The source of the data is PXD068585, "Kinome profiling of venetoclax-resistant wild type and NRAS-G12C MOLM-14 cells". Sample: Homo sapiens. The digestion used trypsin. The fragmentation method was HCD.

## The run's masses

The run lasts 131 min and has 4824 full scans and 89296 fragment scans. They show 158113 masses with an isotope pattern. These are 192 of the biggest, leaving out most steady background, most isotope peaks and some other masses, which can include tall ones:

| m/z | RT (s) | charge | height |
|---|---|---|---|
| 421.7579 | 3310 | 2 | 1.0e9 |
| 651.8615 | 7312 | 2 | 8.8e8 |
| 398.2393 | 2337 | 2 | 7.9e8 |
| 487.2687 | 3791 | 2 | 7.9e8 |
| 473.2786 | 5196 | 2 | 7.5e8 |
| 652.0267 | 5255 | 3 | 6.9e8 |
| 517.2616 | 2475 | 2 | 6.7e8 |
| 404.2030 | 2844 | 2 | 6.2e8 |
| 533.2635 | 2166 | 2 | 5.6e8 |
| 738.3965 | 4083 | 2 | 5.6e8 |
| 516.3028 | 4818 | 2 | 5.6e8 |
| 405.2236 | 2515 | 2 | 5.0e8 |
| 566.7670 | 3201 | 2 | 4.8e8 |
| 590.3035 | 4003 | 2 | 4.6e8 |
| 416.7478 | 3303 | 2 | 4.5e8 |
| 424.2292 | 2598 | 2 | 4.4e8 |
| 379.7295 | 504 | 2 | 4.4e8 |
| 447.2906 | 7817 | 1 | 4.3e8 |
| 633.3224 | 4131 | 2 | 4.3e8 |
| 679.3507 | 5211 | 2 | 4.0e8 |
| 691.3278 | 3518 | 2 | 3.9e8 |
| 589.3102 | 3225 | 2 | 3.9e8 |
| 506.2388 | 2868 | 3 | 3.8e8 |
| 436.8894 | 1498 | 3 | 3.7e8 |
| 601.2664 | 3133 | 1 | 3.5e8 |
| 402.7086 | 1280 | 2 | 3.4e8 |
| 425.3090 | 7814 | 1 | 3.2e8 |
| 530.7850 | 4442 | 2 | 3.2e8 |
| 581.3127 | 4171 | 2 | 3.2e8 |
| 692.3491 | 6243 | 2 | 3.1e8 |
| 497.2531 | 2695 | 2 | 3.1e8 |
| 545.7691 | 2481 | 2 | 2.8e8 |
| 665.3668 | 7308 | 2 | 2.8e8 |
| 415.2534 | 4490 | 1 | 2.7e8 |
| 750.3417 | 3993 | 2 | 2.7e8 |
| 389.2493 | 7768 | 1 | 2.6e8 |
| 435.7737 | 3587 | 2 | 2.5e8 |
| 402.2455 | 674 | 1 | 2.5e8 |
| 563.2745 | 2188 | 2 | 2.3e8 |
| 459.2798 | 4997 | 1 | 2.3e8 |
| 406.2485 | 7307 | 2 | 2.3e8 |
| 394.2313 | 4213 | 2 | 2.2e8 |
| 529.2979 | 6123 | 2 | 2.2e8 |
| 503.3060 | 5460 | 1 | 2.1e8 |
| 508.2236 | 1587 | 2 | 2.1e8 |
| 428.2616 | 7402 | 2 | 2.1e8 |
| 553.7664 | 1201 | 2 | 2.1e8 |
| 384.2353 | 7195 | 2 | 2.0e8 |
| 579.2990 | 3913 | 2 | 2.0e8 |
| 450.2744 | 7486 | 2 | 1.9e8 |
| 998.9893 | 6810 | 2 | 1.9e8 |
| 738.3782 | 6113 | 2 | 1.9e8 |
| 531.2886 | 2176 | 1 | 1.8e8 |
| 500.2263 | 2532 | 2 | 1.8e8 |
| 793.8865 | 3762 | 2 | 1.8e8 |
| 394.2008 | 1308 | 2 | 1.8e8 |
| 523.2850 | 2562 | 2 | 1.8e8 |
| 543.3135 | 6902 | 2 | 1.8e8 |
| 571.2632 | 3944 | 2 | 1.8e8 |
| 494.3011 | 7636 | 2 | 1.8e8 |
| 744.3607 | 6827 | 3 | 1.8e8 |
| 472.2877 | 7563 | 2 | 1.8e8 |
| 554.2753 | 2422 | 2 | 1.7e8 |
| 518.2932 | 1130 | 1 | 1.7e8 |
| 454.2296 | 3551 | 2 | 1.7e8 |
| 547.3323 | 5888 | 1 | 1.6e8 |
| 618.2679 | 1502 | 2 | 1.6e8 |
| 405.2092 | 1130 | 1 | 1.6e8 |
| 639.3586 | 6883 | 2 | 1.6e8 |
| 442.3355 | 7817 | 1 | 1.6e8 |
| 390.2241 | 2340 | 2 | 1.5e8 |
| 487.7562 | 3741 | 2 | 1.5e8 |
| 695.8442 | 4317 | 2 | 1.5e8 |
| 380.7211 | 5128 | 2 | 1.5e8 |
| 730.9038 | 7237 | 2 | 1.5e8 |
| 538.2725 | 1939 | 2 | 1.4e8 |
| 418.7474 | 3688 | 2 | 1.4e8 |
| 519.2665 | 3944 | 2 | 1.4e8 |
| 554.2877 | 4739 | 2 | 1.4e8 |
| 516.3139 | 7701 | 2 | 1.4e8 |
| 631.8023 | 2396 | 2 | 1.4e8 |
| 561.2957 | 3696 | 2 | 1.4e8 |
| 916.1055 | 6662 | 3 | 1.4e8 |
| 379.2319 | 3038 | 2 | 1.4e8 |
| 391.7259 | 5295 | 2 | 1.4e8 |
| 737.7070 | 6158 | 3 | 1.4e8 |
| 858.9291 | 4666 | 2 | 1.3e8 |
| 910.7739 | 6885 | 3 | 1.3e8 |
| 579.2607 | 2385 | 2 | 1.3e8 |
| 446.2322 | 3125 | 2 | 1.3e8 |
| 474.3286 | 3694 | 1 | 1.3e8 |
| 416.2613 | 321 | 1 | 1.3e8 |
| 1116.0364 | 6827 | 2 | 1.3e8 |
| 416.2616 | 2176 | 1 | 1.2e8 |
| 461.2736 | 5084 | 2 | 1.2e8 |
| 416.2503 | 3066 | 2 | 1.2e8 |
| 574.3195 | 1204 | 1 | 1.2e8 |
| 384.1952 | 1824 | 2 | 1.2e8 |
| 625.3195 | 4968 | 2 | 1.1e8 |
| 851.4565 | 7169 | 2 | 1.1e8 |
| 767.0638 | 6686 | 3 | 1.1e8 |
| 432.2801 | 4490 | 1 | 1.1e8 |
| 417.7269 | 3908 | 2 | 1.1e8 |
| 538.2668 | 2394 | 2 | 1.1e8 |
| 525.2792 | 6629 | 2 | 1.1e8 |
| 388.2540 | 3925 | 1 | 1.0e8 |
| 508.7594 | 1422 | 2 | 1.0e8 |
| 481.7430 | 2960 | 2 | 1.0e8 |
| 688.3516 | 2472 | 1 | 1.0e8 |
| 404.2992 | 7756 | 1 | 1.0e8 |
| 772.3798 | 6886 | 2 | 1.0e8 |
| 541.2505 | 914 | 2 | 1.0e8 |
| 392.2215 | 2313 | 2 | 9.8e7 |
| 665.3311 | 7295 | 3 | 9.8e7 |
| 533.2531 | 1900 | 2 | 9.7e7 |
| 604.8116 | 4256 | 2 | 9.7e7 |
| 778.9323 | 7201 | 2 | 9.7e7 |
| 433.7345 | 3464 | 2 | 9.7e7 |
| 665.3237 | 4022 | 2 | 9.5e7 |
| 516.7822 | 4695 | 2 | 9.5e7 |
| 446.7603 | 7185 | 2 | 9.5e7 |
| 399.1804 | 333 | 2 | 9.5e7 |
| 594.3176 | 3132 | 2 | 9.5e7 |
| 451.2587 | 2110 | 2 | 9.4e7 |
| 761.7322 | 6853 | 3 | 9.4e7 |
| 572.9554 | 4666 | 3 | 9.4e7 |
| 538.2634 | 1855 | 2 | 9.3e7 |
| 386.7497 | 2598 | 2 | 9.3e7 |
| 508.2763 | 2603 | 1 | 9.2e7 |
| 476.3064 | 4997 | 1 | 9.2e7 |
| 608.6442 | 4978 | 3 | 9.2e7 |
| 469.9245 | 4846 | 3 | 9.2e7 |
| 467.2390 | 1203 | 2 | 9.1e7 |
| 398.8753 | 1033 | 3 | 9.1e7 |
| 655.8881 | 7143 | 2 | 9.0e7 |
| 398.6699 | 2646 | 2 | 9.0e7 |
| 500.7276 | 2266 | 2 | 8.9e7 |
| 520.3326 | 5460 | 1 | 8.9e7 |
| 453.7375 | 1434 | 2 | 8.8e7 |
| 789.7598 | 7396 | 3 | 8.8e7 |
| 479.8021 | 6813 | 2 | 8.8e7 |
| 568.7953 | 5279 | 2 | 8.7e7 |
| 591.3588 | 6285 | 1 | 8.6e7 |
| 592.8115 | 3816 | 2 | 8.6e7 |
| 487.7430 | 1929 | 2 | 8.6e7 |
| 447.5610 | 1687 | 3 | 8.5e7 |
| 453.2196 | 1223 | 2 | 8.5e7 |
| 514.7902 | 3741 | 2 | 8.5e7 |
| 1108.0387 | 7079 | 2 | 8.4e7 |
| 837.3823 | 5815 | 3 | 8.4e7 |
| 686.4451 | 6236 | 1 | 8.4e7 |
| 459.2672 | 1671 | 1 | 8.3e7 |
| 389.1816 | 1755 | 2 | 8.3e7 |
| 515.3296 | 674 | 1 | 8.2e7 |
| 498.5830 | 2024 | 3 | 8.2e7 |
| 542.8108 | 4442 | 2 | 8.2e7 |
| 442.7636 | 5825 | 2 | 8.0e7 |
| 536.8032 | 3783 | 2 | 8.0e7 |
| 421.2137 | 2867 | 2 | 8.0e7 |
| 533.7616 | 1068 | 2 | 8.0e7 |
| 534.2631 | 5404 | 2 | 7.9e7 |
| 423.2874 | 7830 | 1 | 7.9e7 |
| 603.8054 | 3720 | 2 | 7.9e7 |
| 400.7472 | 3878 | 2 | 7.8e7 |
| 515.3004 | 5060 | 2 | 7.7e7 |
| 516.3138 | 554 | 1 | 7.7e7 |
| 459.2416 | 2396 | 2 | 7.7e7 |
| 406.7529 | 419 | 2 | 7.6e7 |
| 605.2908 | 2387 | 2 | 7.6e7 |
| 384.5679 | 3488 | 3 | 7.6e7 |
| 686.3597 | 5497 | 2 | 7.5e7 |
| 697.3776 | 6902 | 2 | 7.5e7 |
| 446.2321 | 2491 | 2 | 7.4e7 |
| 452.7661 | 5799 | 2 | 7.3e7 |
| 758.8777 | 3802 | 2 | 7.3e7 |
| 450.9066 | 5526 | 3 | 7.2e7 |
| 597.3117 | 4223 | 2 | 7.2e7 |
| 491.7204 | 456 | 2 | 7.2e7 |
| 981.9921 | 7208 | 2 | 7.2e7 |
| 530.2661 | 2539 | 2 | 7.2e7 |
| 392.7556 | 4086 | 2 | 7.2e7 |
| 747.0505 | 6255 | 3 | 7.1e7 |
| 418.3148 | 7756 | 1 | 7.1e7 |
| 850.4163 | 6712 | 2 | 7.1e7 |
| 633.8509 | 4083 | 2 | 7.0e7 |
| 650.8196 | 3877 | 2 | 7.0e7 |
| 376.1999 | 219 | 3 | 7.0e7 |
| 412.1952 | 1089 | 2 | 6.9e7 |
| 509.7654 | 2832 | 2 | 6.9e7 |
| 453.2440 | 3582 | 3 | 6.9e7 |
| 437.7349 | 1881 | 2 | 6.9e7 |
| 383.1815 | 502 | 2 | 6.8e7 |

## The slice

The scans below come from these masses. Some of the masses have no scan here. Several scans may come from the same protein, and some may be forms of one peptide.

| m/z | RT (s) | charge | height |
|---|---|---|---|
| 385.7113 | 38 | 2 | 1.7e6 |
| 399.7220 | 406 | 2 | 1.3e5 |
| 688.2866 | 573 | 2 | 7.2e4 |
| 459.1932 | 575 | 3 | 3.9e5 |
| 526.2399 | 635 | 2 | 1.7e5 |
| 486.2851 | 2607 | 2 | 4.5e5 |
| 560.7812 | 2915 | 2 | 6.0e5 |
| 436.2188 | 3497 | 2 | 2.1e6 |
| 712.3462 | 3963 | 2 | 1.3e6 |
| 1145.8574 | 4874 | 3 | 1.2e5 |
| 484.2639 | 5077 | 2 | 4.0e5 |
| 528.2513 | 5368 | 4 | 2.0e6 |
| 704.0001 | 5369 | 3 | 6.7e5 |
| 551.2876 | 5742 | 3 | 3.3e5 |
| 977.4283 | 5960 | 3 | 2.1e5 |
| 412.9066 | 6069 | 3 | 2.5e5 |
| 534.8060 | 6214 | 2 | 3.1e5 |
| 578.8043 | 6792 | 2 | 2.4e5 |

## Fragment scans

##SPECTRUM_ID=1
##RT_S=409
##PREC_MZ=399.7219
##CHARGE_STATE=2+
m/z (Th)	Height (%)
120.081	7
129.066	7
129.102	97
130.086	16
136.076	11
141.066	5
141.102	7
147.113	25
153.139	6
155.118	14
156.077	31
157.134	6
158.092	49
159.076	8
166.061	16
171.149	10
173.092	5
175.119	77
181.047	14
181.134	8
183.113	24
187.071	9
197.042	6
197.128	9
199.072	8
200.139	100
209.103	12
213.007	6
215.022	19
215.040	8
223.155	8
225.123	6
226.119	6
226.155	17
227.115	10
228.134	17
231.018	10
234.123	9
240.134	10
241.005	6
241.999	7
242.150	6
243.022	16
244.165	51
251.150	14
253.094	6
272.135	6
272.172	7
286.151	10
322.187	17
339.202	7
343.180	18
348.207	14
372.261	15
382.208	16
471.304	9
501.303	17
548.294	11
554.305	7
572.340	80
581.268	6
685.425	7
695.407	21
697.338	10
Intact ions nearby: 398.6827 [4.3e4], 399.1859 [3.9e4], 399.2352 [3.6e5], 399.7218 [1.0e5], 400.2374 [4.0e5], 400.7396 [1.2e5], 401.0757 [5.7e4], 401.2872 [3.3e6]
Putative peptide: IHAIHAH
Reliability: toss-up
Protein: Ethanolamine kinase 1 (ETNK1, Q9HBU6), if the peptide is right
Fragment annotation: 156.08 = y1, 209.10 = y2-H2O, 223.16 = a2, 227.12 = y2, 251.15 = b2, 322.19 = b3, 343.18 = y6 2+, 548.29 = y5

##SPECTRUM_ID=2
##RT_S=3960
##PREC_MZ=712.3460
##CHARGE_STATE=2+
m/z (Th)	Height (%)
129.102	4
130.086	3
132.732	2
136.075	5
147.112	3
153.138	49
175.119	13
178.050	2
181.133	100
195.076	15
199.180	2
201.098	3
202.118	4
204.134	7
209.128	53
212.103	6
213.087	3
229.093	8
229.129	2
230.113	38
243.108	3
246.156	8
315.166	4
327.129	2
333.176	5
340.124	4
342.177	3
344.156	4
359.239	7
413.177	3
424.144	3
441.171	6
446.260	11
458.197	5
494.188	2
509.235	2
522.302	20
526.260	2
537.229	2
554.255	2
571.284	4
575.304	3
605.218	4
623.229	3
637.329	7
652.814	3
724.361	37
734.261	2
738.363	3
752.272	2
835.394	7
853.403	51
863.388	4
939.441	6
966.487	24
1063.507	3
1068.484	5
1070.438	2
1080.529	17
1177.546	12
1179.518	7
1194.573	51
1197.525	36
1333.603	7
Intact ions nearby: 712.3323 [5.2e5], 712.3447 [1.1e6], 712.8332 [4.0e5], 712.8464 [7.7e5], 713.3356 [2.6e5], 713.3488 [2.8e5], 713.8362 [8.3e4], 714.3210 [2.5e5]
Putative peptide: TQNNLESDYLAR
Reliability: near certain
Protein: Uncharacterized protein FLJ45252 (Q6ZSR9)
Fragment annotation: 136.08 = immonium Y, 175.12 = y1, 201.10 = internal NN-CO, 202.12 = a2, 212.10 = b2-H2O, 213.09 = b2-NH3, 229.09 = internal NN, 229.13 = y2-NH3, 230.11 = b2, 243.11 = internal QN, 246.16 = y2, 327.13 = b3-NH3, 342.18 = internal NNL, 344.16 = b3, 359.24 = y3, 441.17 = b4-NH3, 458.20 = b4, 522.30 = y4, 554.26 = b5-NH3, 571.28 = b5, 637.33 = y5, 652.81 = y11-H2O 2+, 724.36 = y6, 835.39 = y7-H2O, 853.40 = y7, 966.49 = y8, 1063.51 = y9-NH3, 1080.53 = y9, 1177.55 = y10-NH3, 1194.57 = y10

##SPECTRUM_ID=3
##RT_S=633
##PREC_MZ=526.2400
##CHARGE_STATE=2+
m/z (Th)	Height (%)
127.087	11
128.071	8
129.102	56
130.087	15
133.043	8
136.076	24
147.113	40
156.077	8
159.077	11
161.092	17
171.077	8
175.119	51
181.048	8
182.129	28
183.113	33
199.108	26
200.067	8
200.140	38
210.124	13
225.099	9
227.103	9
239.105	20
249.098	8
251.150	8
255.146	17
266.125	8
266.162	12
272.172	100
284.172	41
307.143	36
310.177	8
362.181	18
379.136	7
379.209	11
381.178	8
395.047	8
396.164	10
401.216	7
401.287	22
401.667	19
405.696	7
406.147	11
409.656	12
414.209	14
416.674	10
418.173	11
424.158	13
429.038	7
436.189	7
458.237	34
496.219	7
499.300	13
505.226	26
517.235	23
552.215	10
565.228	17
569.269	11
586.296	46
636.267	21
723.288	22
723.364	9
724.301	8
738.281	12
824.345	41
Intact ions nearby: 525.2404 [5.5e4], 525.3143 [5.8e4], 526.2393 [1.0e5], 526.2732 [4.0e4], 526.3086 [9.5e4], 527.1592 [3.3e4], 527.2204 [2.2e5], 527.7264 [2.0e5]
Putative peptide: QVTSAEEC[Carbamidomethyl]K
Reliability: near certain
Protein: Transportin-3 (TNPO3, Q9Y5L0)
Fragment annotation: 129.10 = y1-H2O, 130.09 = y1-NH3, 133.04 = immonium C(cam), 147.11 = y1, 200.14 = a2, 210.12 = b2-H2O, 307.14 = y2, 418.17 = y3-H2O, 436.19 = y3, 517.24 = prec-H2O 2+, 565.23 = y4, 636.27 = y5, 824.35 = y7

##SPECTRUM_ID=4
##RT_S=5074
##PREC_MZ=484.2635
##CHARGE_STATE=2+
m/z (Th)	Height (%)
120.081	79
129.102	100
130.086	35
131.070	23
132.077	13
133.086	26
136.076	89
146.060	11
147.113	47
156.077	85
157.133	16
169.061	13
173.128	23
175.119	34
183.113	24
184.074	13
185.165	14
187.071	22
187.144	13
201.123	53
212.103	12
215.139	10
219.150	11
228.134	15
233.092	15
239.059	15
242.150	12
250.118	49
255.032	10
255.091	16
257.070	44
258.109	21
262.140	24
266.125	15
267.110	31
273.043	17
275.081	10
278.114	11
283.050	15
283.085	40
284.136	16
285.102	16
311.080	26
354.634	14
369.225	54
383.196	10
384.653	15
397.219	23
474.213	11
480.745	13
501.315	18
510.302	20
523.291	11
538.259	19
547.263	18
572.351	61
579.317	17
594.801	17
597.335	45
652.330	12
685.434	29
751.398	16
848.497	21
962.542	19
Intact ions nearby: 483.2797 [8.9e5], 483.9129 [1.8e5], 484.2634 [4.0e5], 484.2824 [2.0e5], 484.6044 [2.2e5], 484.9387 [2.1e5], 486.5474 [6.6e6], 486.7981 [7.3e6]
Putative peptide: EGALSLLQH
Reliability: near certain
Protein: Ethanolamine kinase 1 (ETNK1, Q9HBU6)
Fragment annotation: 156.08 = y1, 169.06 = b2-H2O, 187.07 = b2, 258.11 = b3, 266.13 = y2-H2O, 267.11 = y2-NH3, 284.14 = y2, 397.22 = y3, 510.30 = y4, 597.34 = y5

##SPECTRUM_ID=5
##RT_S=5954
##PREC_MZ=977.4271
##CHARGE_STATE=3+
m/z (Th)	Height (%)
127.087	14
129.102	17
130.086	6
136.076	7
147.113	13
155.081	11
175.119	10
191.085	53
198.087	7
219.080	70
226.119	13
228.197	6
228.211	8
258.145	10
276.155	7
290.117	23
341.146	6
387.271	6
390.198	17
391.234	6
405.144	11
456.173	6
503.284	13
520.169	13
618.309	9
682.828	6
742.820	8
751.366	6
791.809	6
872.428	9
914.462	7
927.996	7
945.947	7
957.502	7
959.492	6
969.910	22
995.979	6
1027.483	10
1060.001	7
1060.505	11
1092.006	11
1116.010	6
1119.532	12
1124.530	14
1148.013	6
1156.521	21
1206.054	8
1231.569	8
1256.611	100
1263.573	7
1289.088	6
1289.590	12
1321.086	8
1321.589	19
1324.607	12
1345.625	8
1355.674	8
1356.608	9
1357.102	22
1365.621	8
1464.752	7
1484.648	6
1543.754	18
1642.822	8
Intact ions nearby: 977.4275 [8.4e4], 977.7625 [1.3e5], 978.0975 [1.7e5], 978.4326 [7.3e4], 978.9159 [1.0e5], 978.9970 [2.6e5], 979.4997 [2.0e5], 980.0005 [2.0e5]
Putative peptide: M[Oxidation]AADDVEEYM[Oxidation]IERPEPEFQDLNEK
Reliability: near certain
Protein: Programmed cell death protein 10 (PDCD10, Q9BUL8)
Fragment annotation: 129.10 = y1-H2O, 130.09 = y1-NH3, 136.08 = immonium Y, 147.11 = y1, 155.08 = b2-CH4SO, 191.09 = a2, 219.08 = b2, 226.12 = b3-CH4SO, 258.15 = y2-H2O, 276.16 = y2, 290.12 = b3, 341.15 = b4-CH4SO, 390.20 = y3, 405.14 = b4, 456.17 = b5-CH4SO, 503.28 = y4, 520.17 = b5, 618.31 = y5, 751.37 = y12 2+, 872.43 = y14 2+, 945.95 = y15 2+, 1027.48 = y16 2+, 1060.00 = y17-CH4SO 2+, 1060.51 = y17-CH4SO 2+ iso1, 1092.01 = y17 2+, 1119.53 = y9, 1124.53 = y18-CH4SO 2+, 1148.01 = y18-NH3 2+, 1156.52 = y18 2+, 1206.05 = y19 2+, 1231.57 = y20-CH4SO 2+, 1263.57 = y20 2+, 1289.09 = y21-CH4SO 2+, 1289.59 = y21-CH4SO 2+ iso1, 1321.09 = y21 2+, 1321.59 = y21 2+ iso1, 1324.61 = y22-CH4SO 2+, 1345.63 = y11, 1356.61 = y22 2+, 1357.10 = y22 2+ iso1

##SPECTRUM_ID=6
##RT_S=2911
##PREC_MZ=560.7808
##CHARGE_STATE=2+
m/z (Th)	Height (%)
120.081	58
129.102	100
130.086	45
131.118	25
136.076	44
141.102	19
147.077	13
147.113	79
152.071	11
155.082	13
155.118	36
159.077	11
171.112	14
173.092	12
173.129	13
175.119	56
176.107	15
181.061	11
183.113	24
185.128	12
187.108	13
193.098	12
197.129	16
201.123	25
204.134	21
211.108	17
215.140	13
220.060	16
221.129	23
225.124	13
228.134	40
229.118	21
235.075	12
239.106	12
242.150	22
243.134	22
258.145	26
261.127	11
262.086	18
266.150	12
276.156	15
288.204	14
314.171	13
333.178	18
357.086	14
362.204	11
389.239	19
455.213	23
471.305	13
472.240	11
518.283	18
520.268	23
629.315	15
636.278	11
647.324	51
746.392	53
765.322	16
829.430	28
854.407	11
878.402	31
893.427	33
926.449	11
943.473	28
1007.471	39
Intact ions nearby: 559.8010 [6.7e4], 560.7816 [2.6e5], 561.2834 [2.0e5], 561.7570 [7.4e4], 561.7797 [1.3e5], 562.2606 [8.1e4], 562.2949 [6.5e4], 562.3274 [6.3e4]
Putative peptide: INM[Oxidation]VEELEK
Reliability: near certain
Protein: Lysine--tRNA ligase (KARS1, Q15046)
Fragment annotation: 129.10 = y1-H2O, 130.09 = y1-NH3, 147.11 = y1, 211.11 = b2-NH3, 228.13 = b2, 258.15 = y2-H2O, 276.16 = y2, 389.24 = y3, 518.28 = y4, 629.32 = y5-H2O, 647.32 = y5, 746.39 = y6, 829.43 = y7-CH4SO, 893.43 = y7, 943.47 = y8-CH4SO, 1007.47 = y8

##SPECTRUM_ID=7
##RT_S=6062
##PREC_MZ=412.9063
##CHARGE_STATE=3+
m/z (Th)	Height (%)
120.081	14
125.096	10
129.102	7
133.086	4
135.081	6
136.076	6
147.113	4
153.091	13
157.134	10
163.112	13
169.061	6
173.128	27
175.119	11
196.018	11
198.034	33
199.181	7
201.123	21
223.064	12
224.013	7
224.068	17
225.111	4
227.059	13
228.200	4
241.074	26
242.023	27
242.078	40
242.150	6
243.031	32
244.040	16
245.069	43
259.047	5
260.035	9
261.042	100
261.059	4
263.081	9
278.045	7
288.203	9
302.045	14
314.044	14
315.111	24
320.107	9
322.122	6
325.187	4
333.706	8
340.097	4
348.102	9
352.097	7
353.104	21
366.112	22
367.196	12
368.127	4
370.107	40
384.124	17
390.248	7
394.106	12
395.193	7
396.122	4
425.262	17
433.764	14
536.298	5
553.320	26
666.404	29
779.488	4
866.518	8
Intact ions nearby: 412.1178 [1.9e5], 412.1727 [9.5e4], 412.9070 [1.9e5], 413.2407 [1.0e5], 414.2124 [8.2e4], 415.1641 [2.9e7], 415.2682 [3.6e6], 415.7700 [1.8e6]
Relative to scan 4, this peptide measures about 269.18 Da heavier. Moved by the same mass: that scan's y1 to 425.26 (y3 here), y2 to 553.32 (y4 here), y3 to 666.40 (y5 here), y4 to 779.49 (y6 here), y5 to 866.52 (y7 here).
Putative peptide: EGALSLLQHLR
Reliability: near certain
Protein: Ethanolamine kinase 1 (ETNK1, Q9HBU6)
Fragment annotation: 169.06 = b2-H2O, 175.12 = y1, 288.20 = y2, 333.71 = y5 2+, 390.25 = y6 2+, 425.26 = y3, 433.76 = y7 2+, 536.30 = y4-NH3, 553.32 = y4, 666.40 = y5, 779.49 = y6, 866.52 = y7

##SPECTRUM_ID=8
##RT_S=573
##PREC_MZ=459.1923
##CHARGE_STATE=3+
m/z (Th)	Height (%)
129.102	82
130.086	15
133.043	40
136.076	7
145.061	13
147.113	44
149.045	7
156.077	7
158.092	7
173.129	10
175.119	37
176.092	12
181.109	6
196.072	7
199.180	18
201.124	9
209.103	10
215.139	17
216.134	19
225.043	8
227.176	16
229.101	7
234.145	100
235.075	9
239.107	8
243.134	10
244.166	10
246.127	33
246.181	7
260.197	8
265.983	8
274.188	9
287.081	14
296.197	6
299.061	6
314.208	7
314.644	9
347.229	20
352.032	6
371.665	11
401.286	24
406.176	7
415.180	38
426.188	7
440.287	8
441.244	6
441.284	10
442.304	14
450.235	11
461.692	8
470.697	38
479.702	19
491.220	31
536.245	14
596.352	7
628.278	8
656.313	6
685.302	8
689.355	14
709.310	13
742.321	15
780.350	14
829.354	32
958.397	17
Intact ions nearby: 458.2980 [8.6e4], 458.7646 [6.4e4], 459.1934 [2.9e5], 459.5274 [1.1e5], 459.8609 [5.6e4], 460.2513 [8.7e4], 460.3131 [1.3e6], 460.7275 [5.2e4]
Putative peptide: GSC[Carbamidomethyl]LESGGHSNDR
Reliability: near certain
Protein: Uncharacterized protein FLJ45252 (Q6ZSR9)
Fragment annotation: 133.04 = immonium C(cam), 145.06 = b2, 158.09 = y1-NH3, 175.12 = y1, 287.08 = b3-H2O, 314.64 = y5 2+, 371.67 = y7 2+, 406.18 = y8-H2O 2+, 415.18 = y8 2+, 470.70 = y9-H2O 2+, 479.70 = y9 2+, 491.22 = y4, 536.25 = y10 2+, 628.28 = y5, 685.30 = y6, 742.32 = y7, 829.35 = y8, 958.40 = y9

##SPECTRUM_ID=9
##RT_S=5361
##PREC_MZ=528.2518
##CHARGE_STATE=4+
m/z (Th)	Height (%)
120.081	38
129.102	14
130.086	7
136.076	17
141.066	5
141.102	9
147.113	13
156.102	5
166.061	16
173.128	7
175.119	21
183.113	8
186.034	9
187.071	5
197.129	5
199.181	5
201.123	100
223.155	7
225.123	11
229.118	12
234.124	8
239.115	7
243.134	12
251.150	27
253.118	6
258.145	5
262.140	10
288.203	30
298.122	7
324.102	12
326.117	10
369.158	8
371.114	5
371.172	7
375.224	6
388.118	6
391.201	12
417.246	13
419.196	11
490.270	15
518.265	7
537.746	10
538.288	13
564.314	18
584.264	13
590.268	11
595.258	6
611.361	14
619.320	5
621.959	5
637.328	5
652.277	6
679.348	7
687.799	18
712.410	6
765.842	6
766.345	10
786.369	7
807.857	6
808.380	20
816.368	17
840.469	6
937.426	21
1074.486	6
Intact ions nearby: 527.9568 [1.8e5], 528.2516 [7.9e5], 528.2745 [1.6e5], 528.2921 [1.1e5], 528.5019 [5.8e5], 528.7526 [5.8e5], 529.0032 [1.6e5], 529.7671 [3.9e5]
Putative peptide: DLIHTGVANDHEEDFELR
Reliability: near certain
Protein: Transportin-3 (TNPO3, Q9Y5L0)
Fragment annotation: 120.08 = immonium F, 175.12 = y1, 201.12 = a2, 223.16 = internal IH-CO, 225.12 = internal EL-H2O, 229.12 = b2, 239.12 = internal HT, 243.13 = internal EL, 251.15 = internal IH, 258.15 = internal TGV, 288.20 = y2, 417.25 = y3, 537.75 = y8 2+, 564.31 = y4, 590.27 = y15 3+, 595.26 = y9 2+, 619.32 = b6-H2O, 637.33 = b6, 652.28 = y10 2+, 687.80 = y11 2+, 765.84 = y13 2+, 766.35 = y13 2+ iso1, 807.86 = y14-NH3 2+, 808.38 = y6, 816.37 = y14 2+, 937.43 = y7, 1074.49 = y8

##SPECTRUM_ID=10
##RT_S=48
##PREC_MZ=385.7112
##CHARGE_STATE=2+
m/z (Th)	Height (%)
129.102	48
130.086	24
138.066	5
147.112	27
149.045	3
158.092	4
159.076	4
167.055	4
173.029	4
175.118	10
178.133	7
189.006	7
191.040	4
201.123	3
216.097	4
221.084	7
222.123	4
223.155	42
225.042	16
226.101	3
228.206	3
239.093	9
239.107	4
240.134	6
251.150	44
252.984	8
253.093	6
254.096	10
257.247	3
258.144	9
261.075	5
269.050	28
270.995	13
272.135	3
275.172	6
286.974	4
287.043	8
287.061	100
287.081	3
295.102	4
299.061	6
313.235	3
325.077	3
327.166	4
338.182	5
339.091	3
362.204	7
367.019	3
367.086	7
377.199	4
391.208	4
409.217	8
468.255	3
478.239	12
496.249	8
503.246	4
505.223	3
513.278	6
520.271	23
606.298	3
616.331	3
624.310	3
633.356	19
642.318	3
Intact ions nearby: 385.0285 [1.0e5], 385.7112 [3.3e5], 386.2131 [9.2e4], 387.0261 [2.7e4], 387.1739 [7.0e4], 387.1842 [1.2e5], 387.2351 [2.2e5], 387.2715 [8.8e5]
Putative peptide: HLSASQK
Reliability: near certain
Protein: Cytochrome c oxidase subunit 4 isoform 1, mitochondrial (COX4I1, P13073)
Fragment annotation: 129.10 = y1-H2O, 130.09 = y1-NH3, 147.11 = y1, 223.16 = a2, 251.15 = b2, 258.14 = y2-NH3, 275.17 = y2, 338.18 = b3, 362.20 = y3, 377.20 = prec-NH3 2+, 391.21 = b4-H2O, 409.22 = b4, 468.26 = a5, 478.24 = b5-H2O, 496.25 = b5, 503.25 = y5-NH3, 520.27 = y5, 606.30 = b6-H2O, 616.33 = y6-NH3, 624.31 = b6, 633.36 = y6

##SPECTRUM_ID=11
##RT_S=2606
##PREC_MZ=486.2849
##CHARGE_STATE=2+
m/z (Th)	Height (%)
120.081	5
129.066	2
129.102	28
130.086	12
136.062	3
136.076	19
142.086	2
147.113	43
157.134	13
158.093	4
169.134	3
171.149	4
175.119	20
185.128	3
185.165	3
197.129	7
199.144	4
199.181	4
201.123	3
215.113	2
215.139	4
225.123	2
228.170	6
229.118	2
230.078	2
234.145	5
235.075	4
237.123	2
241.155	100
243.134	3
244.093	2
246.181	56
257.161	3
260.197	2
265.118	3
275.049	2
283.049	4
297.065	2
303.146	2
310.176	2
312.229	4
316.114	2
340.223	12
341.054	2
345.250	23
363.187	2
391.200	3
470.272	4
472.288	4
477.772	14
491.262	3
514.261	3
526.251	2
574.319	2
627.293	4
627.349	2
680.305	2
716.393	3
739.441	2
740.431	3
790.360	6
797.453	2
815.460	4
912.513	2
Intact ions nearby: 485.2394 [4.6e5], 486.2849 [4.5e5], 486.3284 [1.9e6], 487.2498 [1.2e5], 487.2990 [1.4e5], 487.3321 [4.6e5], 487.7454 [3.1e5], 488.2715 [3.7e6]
Putative peptide: RVEELLGR
Reliability: very likely
Protein: Signal transducer and activator of transcription 5B (STAT5B, P51692)
Fragment annotation: 158.09 = y1-NH3, 175.12 = y1, 215.11 = y2-NH3, 477.77 = prec-NH3 2+, 514.26 = b4, 627.35 = b5, 716.39 = y6, 740.43 = b6, 797.45 = b7, 815.46 = y7

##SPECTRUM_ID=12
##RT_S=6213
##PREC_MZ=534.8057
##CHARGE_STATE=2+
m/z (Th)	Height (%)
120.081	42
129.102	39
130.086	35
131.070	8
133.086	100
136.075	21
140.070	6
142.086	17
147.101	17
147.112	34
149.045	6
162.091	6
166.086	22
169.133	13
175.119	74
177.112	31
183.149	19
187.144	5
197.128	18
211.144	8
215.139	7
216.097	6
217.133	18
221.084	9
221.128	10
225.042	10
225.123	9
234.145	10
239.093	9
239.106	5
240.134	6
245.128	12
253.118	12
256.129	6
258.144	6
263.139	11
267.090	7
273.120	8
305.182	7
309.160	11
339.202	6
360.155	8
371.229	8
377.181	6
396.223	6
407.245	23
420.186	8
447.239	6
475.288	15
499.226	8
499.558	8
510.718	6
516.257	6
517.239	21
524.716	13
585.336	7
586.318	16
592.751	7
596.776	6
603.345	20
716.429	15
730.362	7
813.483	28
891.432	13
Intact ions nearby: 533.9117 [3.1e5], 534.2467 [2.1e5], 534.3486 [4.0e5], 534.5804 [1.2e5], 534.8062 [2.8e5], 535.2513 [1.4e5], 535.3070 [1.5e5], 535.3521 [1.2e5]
Putative peptide: [Acetyl]-VNPIQGLASK
Reliability: very likely
Protein: Cytochrome c oxidase subunit 4 isoform 1, mitochondrial (COX4I1, P13073)
Fragment annotation: 129.10 = y1-H2O, 130.09 = y1-NH3, 142.09 = b1, 147.11 = y1, 234.15 = y2, 256.13 = b2, 305.18 = y3, 339.20 = internal PIQ, 396.22 = internal PIQG, 407.25 = y8 2+, 475.29 = y5, 585.34 = y6-H2O, 586.32 = y6-NH3, 603.35 = y6, 716.43 = y7, 813.48 = y8

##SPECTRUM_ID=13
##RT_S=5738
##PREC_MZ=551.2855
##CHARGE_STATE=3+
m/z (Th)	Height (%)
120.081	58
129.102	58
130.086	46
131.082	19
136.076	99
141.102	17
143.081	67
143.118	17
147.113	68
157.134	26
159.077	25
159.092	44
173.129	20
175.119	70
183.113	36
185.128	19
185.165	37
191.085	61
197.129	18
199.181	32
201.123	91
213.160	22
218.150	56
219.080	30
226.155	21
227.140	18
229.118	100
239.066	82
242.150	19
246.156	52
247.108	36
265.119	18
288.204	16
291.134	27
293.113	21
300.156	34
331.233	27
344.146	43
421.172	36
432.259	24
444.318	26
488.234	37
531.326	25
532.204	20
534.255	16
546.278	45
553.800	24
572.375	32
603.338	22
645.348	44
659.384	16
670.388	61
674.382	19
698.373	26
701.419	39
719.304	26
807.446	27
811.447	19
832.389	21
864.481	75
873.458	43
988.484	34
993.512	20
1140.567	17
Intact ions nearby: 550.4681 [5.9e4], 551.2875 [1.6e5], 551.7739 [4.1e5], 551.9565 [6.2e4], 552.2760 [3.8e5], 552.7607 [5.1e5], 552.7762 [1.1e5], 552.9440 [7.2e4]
Putative peptide: SMVEVLADHPGELVR
Reliability: very likely
Protein: Runt-related transcription factor 1 (RUNX1, Q01196)
Fragment annotation: 175.12 = y1, 191.09 = a2, 219.08 = b2, 553.80 = y10 2+, 603.34 = y11 2+, 670.39 = y6, 807.45 = y7, 993.51 = y9

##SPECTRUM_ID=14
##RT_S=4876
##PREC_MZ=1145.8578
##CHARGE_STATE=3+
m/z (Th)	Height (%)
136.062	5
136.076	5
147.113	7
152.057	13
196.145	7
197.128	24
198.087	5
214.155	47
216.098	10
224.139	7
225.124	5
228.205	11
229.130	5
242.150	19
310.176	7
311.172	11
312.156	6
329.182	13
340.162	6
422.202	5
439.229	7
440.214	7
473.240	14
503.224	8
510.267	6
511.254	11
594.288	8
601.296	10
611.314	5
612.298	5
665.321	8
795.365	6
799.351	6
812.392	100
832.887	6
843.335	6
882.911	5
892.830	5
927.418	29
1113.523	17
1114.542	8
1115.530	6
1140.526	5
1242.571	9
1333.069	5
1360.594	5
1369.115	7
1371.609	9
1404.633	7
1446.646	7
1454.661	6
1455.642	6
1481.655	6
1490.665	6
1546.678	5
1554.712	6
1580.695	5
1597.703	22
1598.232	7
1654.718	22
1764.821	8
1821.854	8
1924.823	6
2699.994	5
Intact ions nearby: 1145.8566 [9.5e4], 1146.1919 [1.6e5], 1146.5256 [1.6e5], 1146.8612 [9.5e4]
Putative peptide: QLSQATAAATNHTTDNGVGPEEESVDPNQYYK
Reliability: near certain
Protein: Lysine--tRNA ligase (KARS1, Q15046)
Fragment annotation: 136.08 = immonium Y, 147.11 = y1, 198.09 = internal SQ-H2O, 214.16 = a2, 216.10 = internal SQ, 224.14 = b2-H2O, 225.12 = b2-NH3, 242.15 = b2, 310.18 = y2, 311.17 = b3-H2O, 312.16 = b3-NH3, 329.18 = b3, 340.16 = internal HTT, 439.23 = b4-H2O, 440.21 = b4-NH3, 473.24 = y3, 503.22 = internal PNQY, 510.27 = b5-H2O, 511.25 = b5-NH3, 601.30 = y4, 611.31 = b6-H2O, 612.30 = b6-NH3, 795.37 = y6-NH3, 799.35 = y13 2+, 812.39 = y6, 832.89 = b17-H2O 2+, 882.91 = b18-NH3 2+, 927.42 = y7, 1113.52 = y9, 1242.57 = y10, 1333.07 = y24 2+, 1371.61 = y11, 1454.66 = y27 2+, 1481.66 = y28-NH3 2+, 1554.71 = b30-H2O 2+, 1580.70 = y13-NH3, 1597.70 = y13, 1654.72 = y14, 1764.82 = b18-NH3, 1821.85 = b19-NH3, 1924.82 = y17

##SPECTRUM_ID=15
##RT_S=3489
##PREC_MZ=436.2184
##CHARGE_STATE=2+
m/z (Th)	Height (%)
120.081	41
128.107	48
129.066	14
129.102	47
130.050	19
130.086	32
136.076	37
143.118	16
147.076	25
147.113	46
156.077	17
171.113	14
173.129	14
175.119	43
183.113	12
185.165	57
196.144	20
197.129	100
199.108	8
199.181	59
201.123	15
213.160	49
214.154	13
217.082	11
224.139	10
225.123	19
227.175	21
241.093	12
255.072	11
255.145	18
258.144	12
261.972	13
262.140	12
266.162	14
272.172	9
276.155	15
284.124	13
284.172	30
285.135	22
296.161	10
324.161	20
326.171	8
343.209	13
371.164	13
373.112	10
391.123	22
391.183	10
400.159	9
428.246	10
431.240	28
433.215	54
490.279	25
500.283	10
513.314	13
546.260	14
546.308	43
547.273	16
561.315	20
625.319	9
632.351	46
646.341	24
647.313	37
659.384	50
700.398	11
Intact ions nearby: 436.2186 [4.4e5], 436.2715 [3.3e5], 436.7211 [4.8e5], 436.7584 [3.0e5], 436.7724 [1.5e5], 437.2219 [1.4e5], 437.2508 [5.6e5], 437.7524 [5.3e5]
Putative peptide: [Gln->pyro-Glu]-QLTDFHK
Reliability: near certain
Protein: Transportin-3 (TNPO3, Q9Y5L0)
Fragment annotation: 120.08 = immonium F, 129.10 = y1-H2O, 130.09 = y1-NH3, 147.11 = y1, 197.13 = a2, 225.12 = b2, 266.16 = y2-H2O, 284.17 = y2, 324.16 = y5 2+, 326.17 = b3, 400.16 = internal DFH, 431.24 = y3, 647.31 = y5

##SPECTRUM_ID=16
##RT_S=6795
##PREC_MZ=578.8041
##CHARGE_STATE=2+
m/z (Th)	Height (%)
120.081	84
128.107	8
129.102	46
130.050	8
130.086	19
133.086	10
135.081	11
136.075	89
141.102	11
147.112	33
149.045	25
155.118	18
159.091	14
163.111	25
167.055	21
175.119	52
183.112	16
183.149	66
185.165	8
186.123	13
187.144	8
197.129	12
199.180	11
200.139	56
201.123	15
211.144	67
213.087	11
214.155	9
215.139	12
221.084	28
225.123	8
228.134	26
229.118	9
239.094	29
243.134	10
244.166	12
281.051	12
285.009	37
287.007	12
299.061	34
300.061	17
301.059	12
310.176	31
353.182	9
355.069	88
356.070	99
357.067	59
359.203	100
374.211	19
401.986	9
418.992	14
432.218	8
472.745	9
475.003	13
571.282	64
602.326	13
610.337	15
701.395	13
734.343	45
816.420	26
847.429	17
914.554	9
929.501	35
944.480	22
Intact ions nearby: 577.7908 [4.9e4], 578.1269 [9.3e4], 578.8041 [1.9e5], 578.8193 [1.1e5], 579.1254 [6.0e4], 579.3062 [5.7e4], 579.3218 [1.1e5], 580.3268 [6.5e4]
Putative peptide: [Acetyl]-GLPLYPDPSR
Reliability: very likely
Protein: Uncharacterized protein FLJ45252 (Q6ZSR9)
Fragment annotation: 136.08 = immonium Y, 175.12 = y1, 310.18 = b3, 359.20 = y3, 472.75 = y8 2+, 571.28 = y5, 734.34 = y6, 847.43 = y7, 944.48 = y8

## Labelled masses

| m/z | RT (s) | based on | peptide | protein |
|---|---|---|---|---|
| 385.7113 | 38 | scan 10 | HLSASQK | COX4I1 |
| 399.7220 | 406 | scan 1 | IHAIHAH (uncertain) | ETNK1, if the peptide is right |
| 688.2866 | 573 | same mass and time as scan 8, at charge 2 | GSC[Carbamidomethyl]LESGGHSNDR | Uncharacterized protein FLJ45252 (Q6ZSR9) |
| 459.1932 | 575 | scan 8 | GSC[Carbamidomethyl]LESGGHSNDR | Uncharacterized protein FLJ45252 (Q6ZSR9) |
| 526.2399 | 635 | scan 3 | QVTSAEEC[Carbamidomethyl]K | TNPO3 |
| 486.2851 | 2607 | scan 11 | RVEELLGR | STAT5B |
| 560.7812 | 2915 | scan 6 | INM[Oxidation]VEELEK | KARS1 |
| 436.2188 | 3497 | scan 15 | [Gln->pyro-Glu]-QLTDFHK | TNPO3 |
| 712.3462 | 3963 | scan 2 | TQNNLESDYLAR | Uncharacterized protein FLJ45252 (Q6ZSR9) |
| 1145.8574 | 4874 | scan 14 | QLSQATAAATNHTTDNGVGPEEESVDPNQYYK | KARS1 |
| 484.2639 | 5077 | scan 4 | EGALSLLQH | ETNK1 |
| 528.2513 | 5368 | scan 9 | DLIHTGVANDHEEDFELR | TNPO3 |
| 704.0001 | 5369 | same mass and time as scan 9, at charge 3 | DLIHTGVANDHEEDFELR | TNPO3 |
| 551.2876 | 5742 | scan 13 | SMVEVLADHPGELVR | RUNX1 |
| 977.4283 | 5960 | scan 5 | M[Oxidation]AADDVEEYM[Oxidation]IERPEPEFQDLNEK | PDCD10 |
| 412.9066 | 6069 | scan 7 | EGALSLLQHLR | ETNK1 |
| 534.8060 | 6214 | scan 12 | [Acetyl]-VNPIQGLASK | COX4I1 |
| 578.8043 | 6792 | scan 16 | [Acetyl]-GLPLYPDPSR | Uncharacterized protein FLJ45252 (Q6ZSR9) |

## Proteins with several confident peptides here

- Scans 2, 8 and 16: 3 peptides of Uncharacterized protein FLJ45252 (Q6ZSR9). These scans cover residues 5-14, 20-31 and 249-261 of its 355 residues.
- Scans 3, 9 and 15: 3 peptides of Transportin-3 (TNPO3, Q9Y5L0). These scans cover residues 801-818 and 894-909 of its 923 residues.
- Scans 4 and 7: 2 peptides of Ethanolamine kinase 1 (ETNK1, Q9HBU6). These scans cover residues 120-130 of its 452 residues. Scan 1 may belong here too.
- Scans 6 and 14: 2 peptides of Lysine--tRNA ligase (KARS1, Q15046). These scans cover residues 47-78 and 394-402 of its 597 residues.
- Scans 10 and 12: 2 peptides of Cytochrome c oxidase subunit 4 isoform 1, mitochondrial (COX4I1, P13073). These scans cover residues 54-60 and 150-159 of its 169 residues.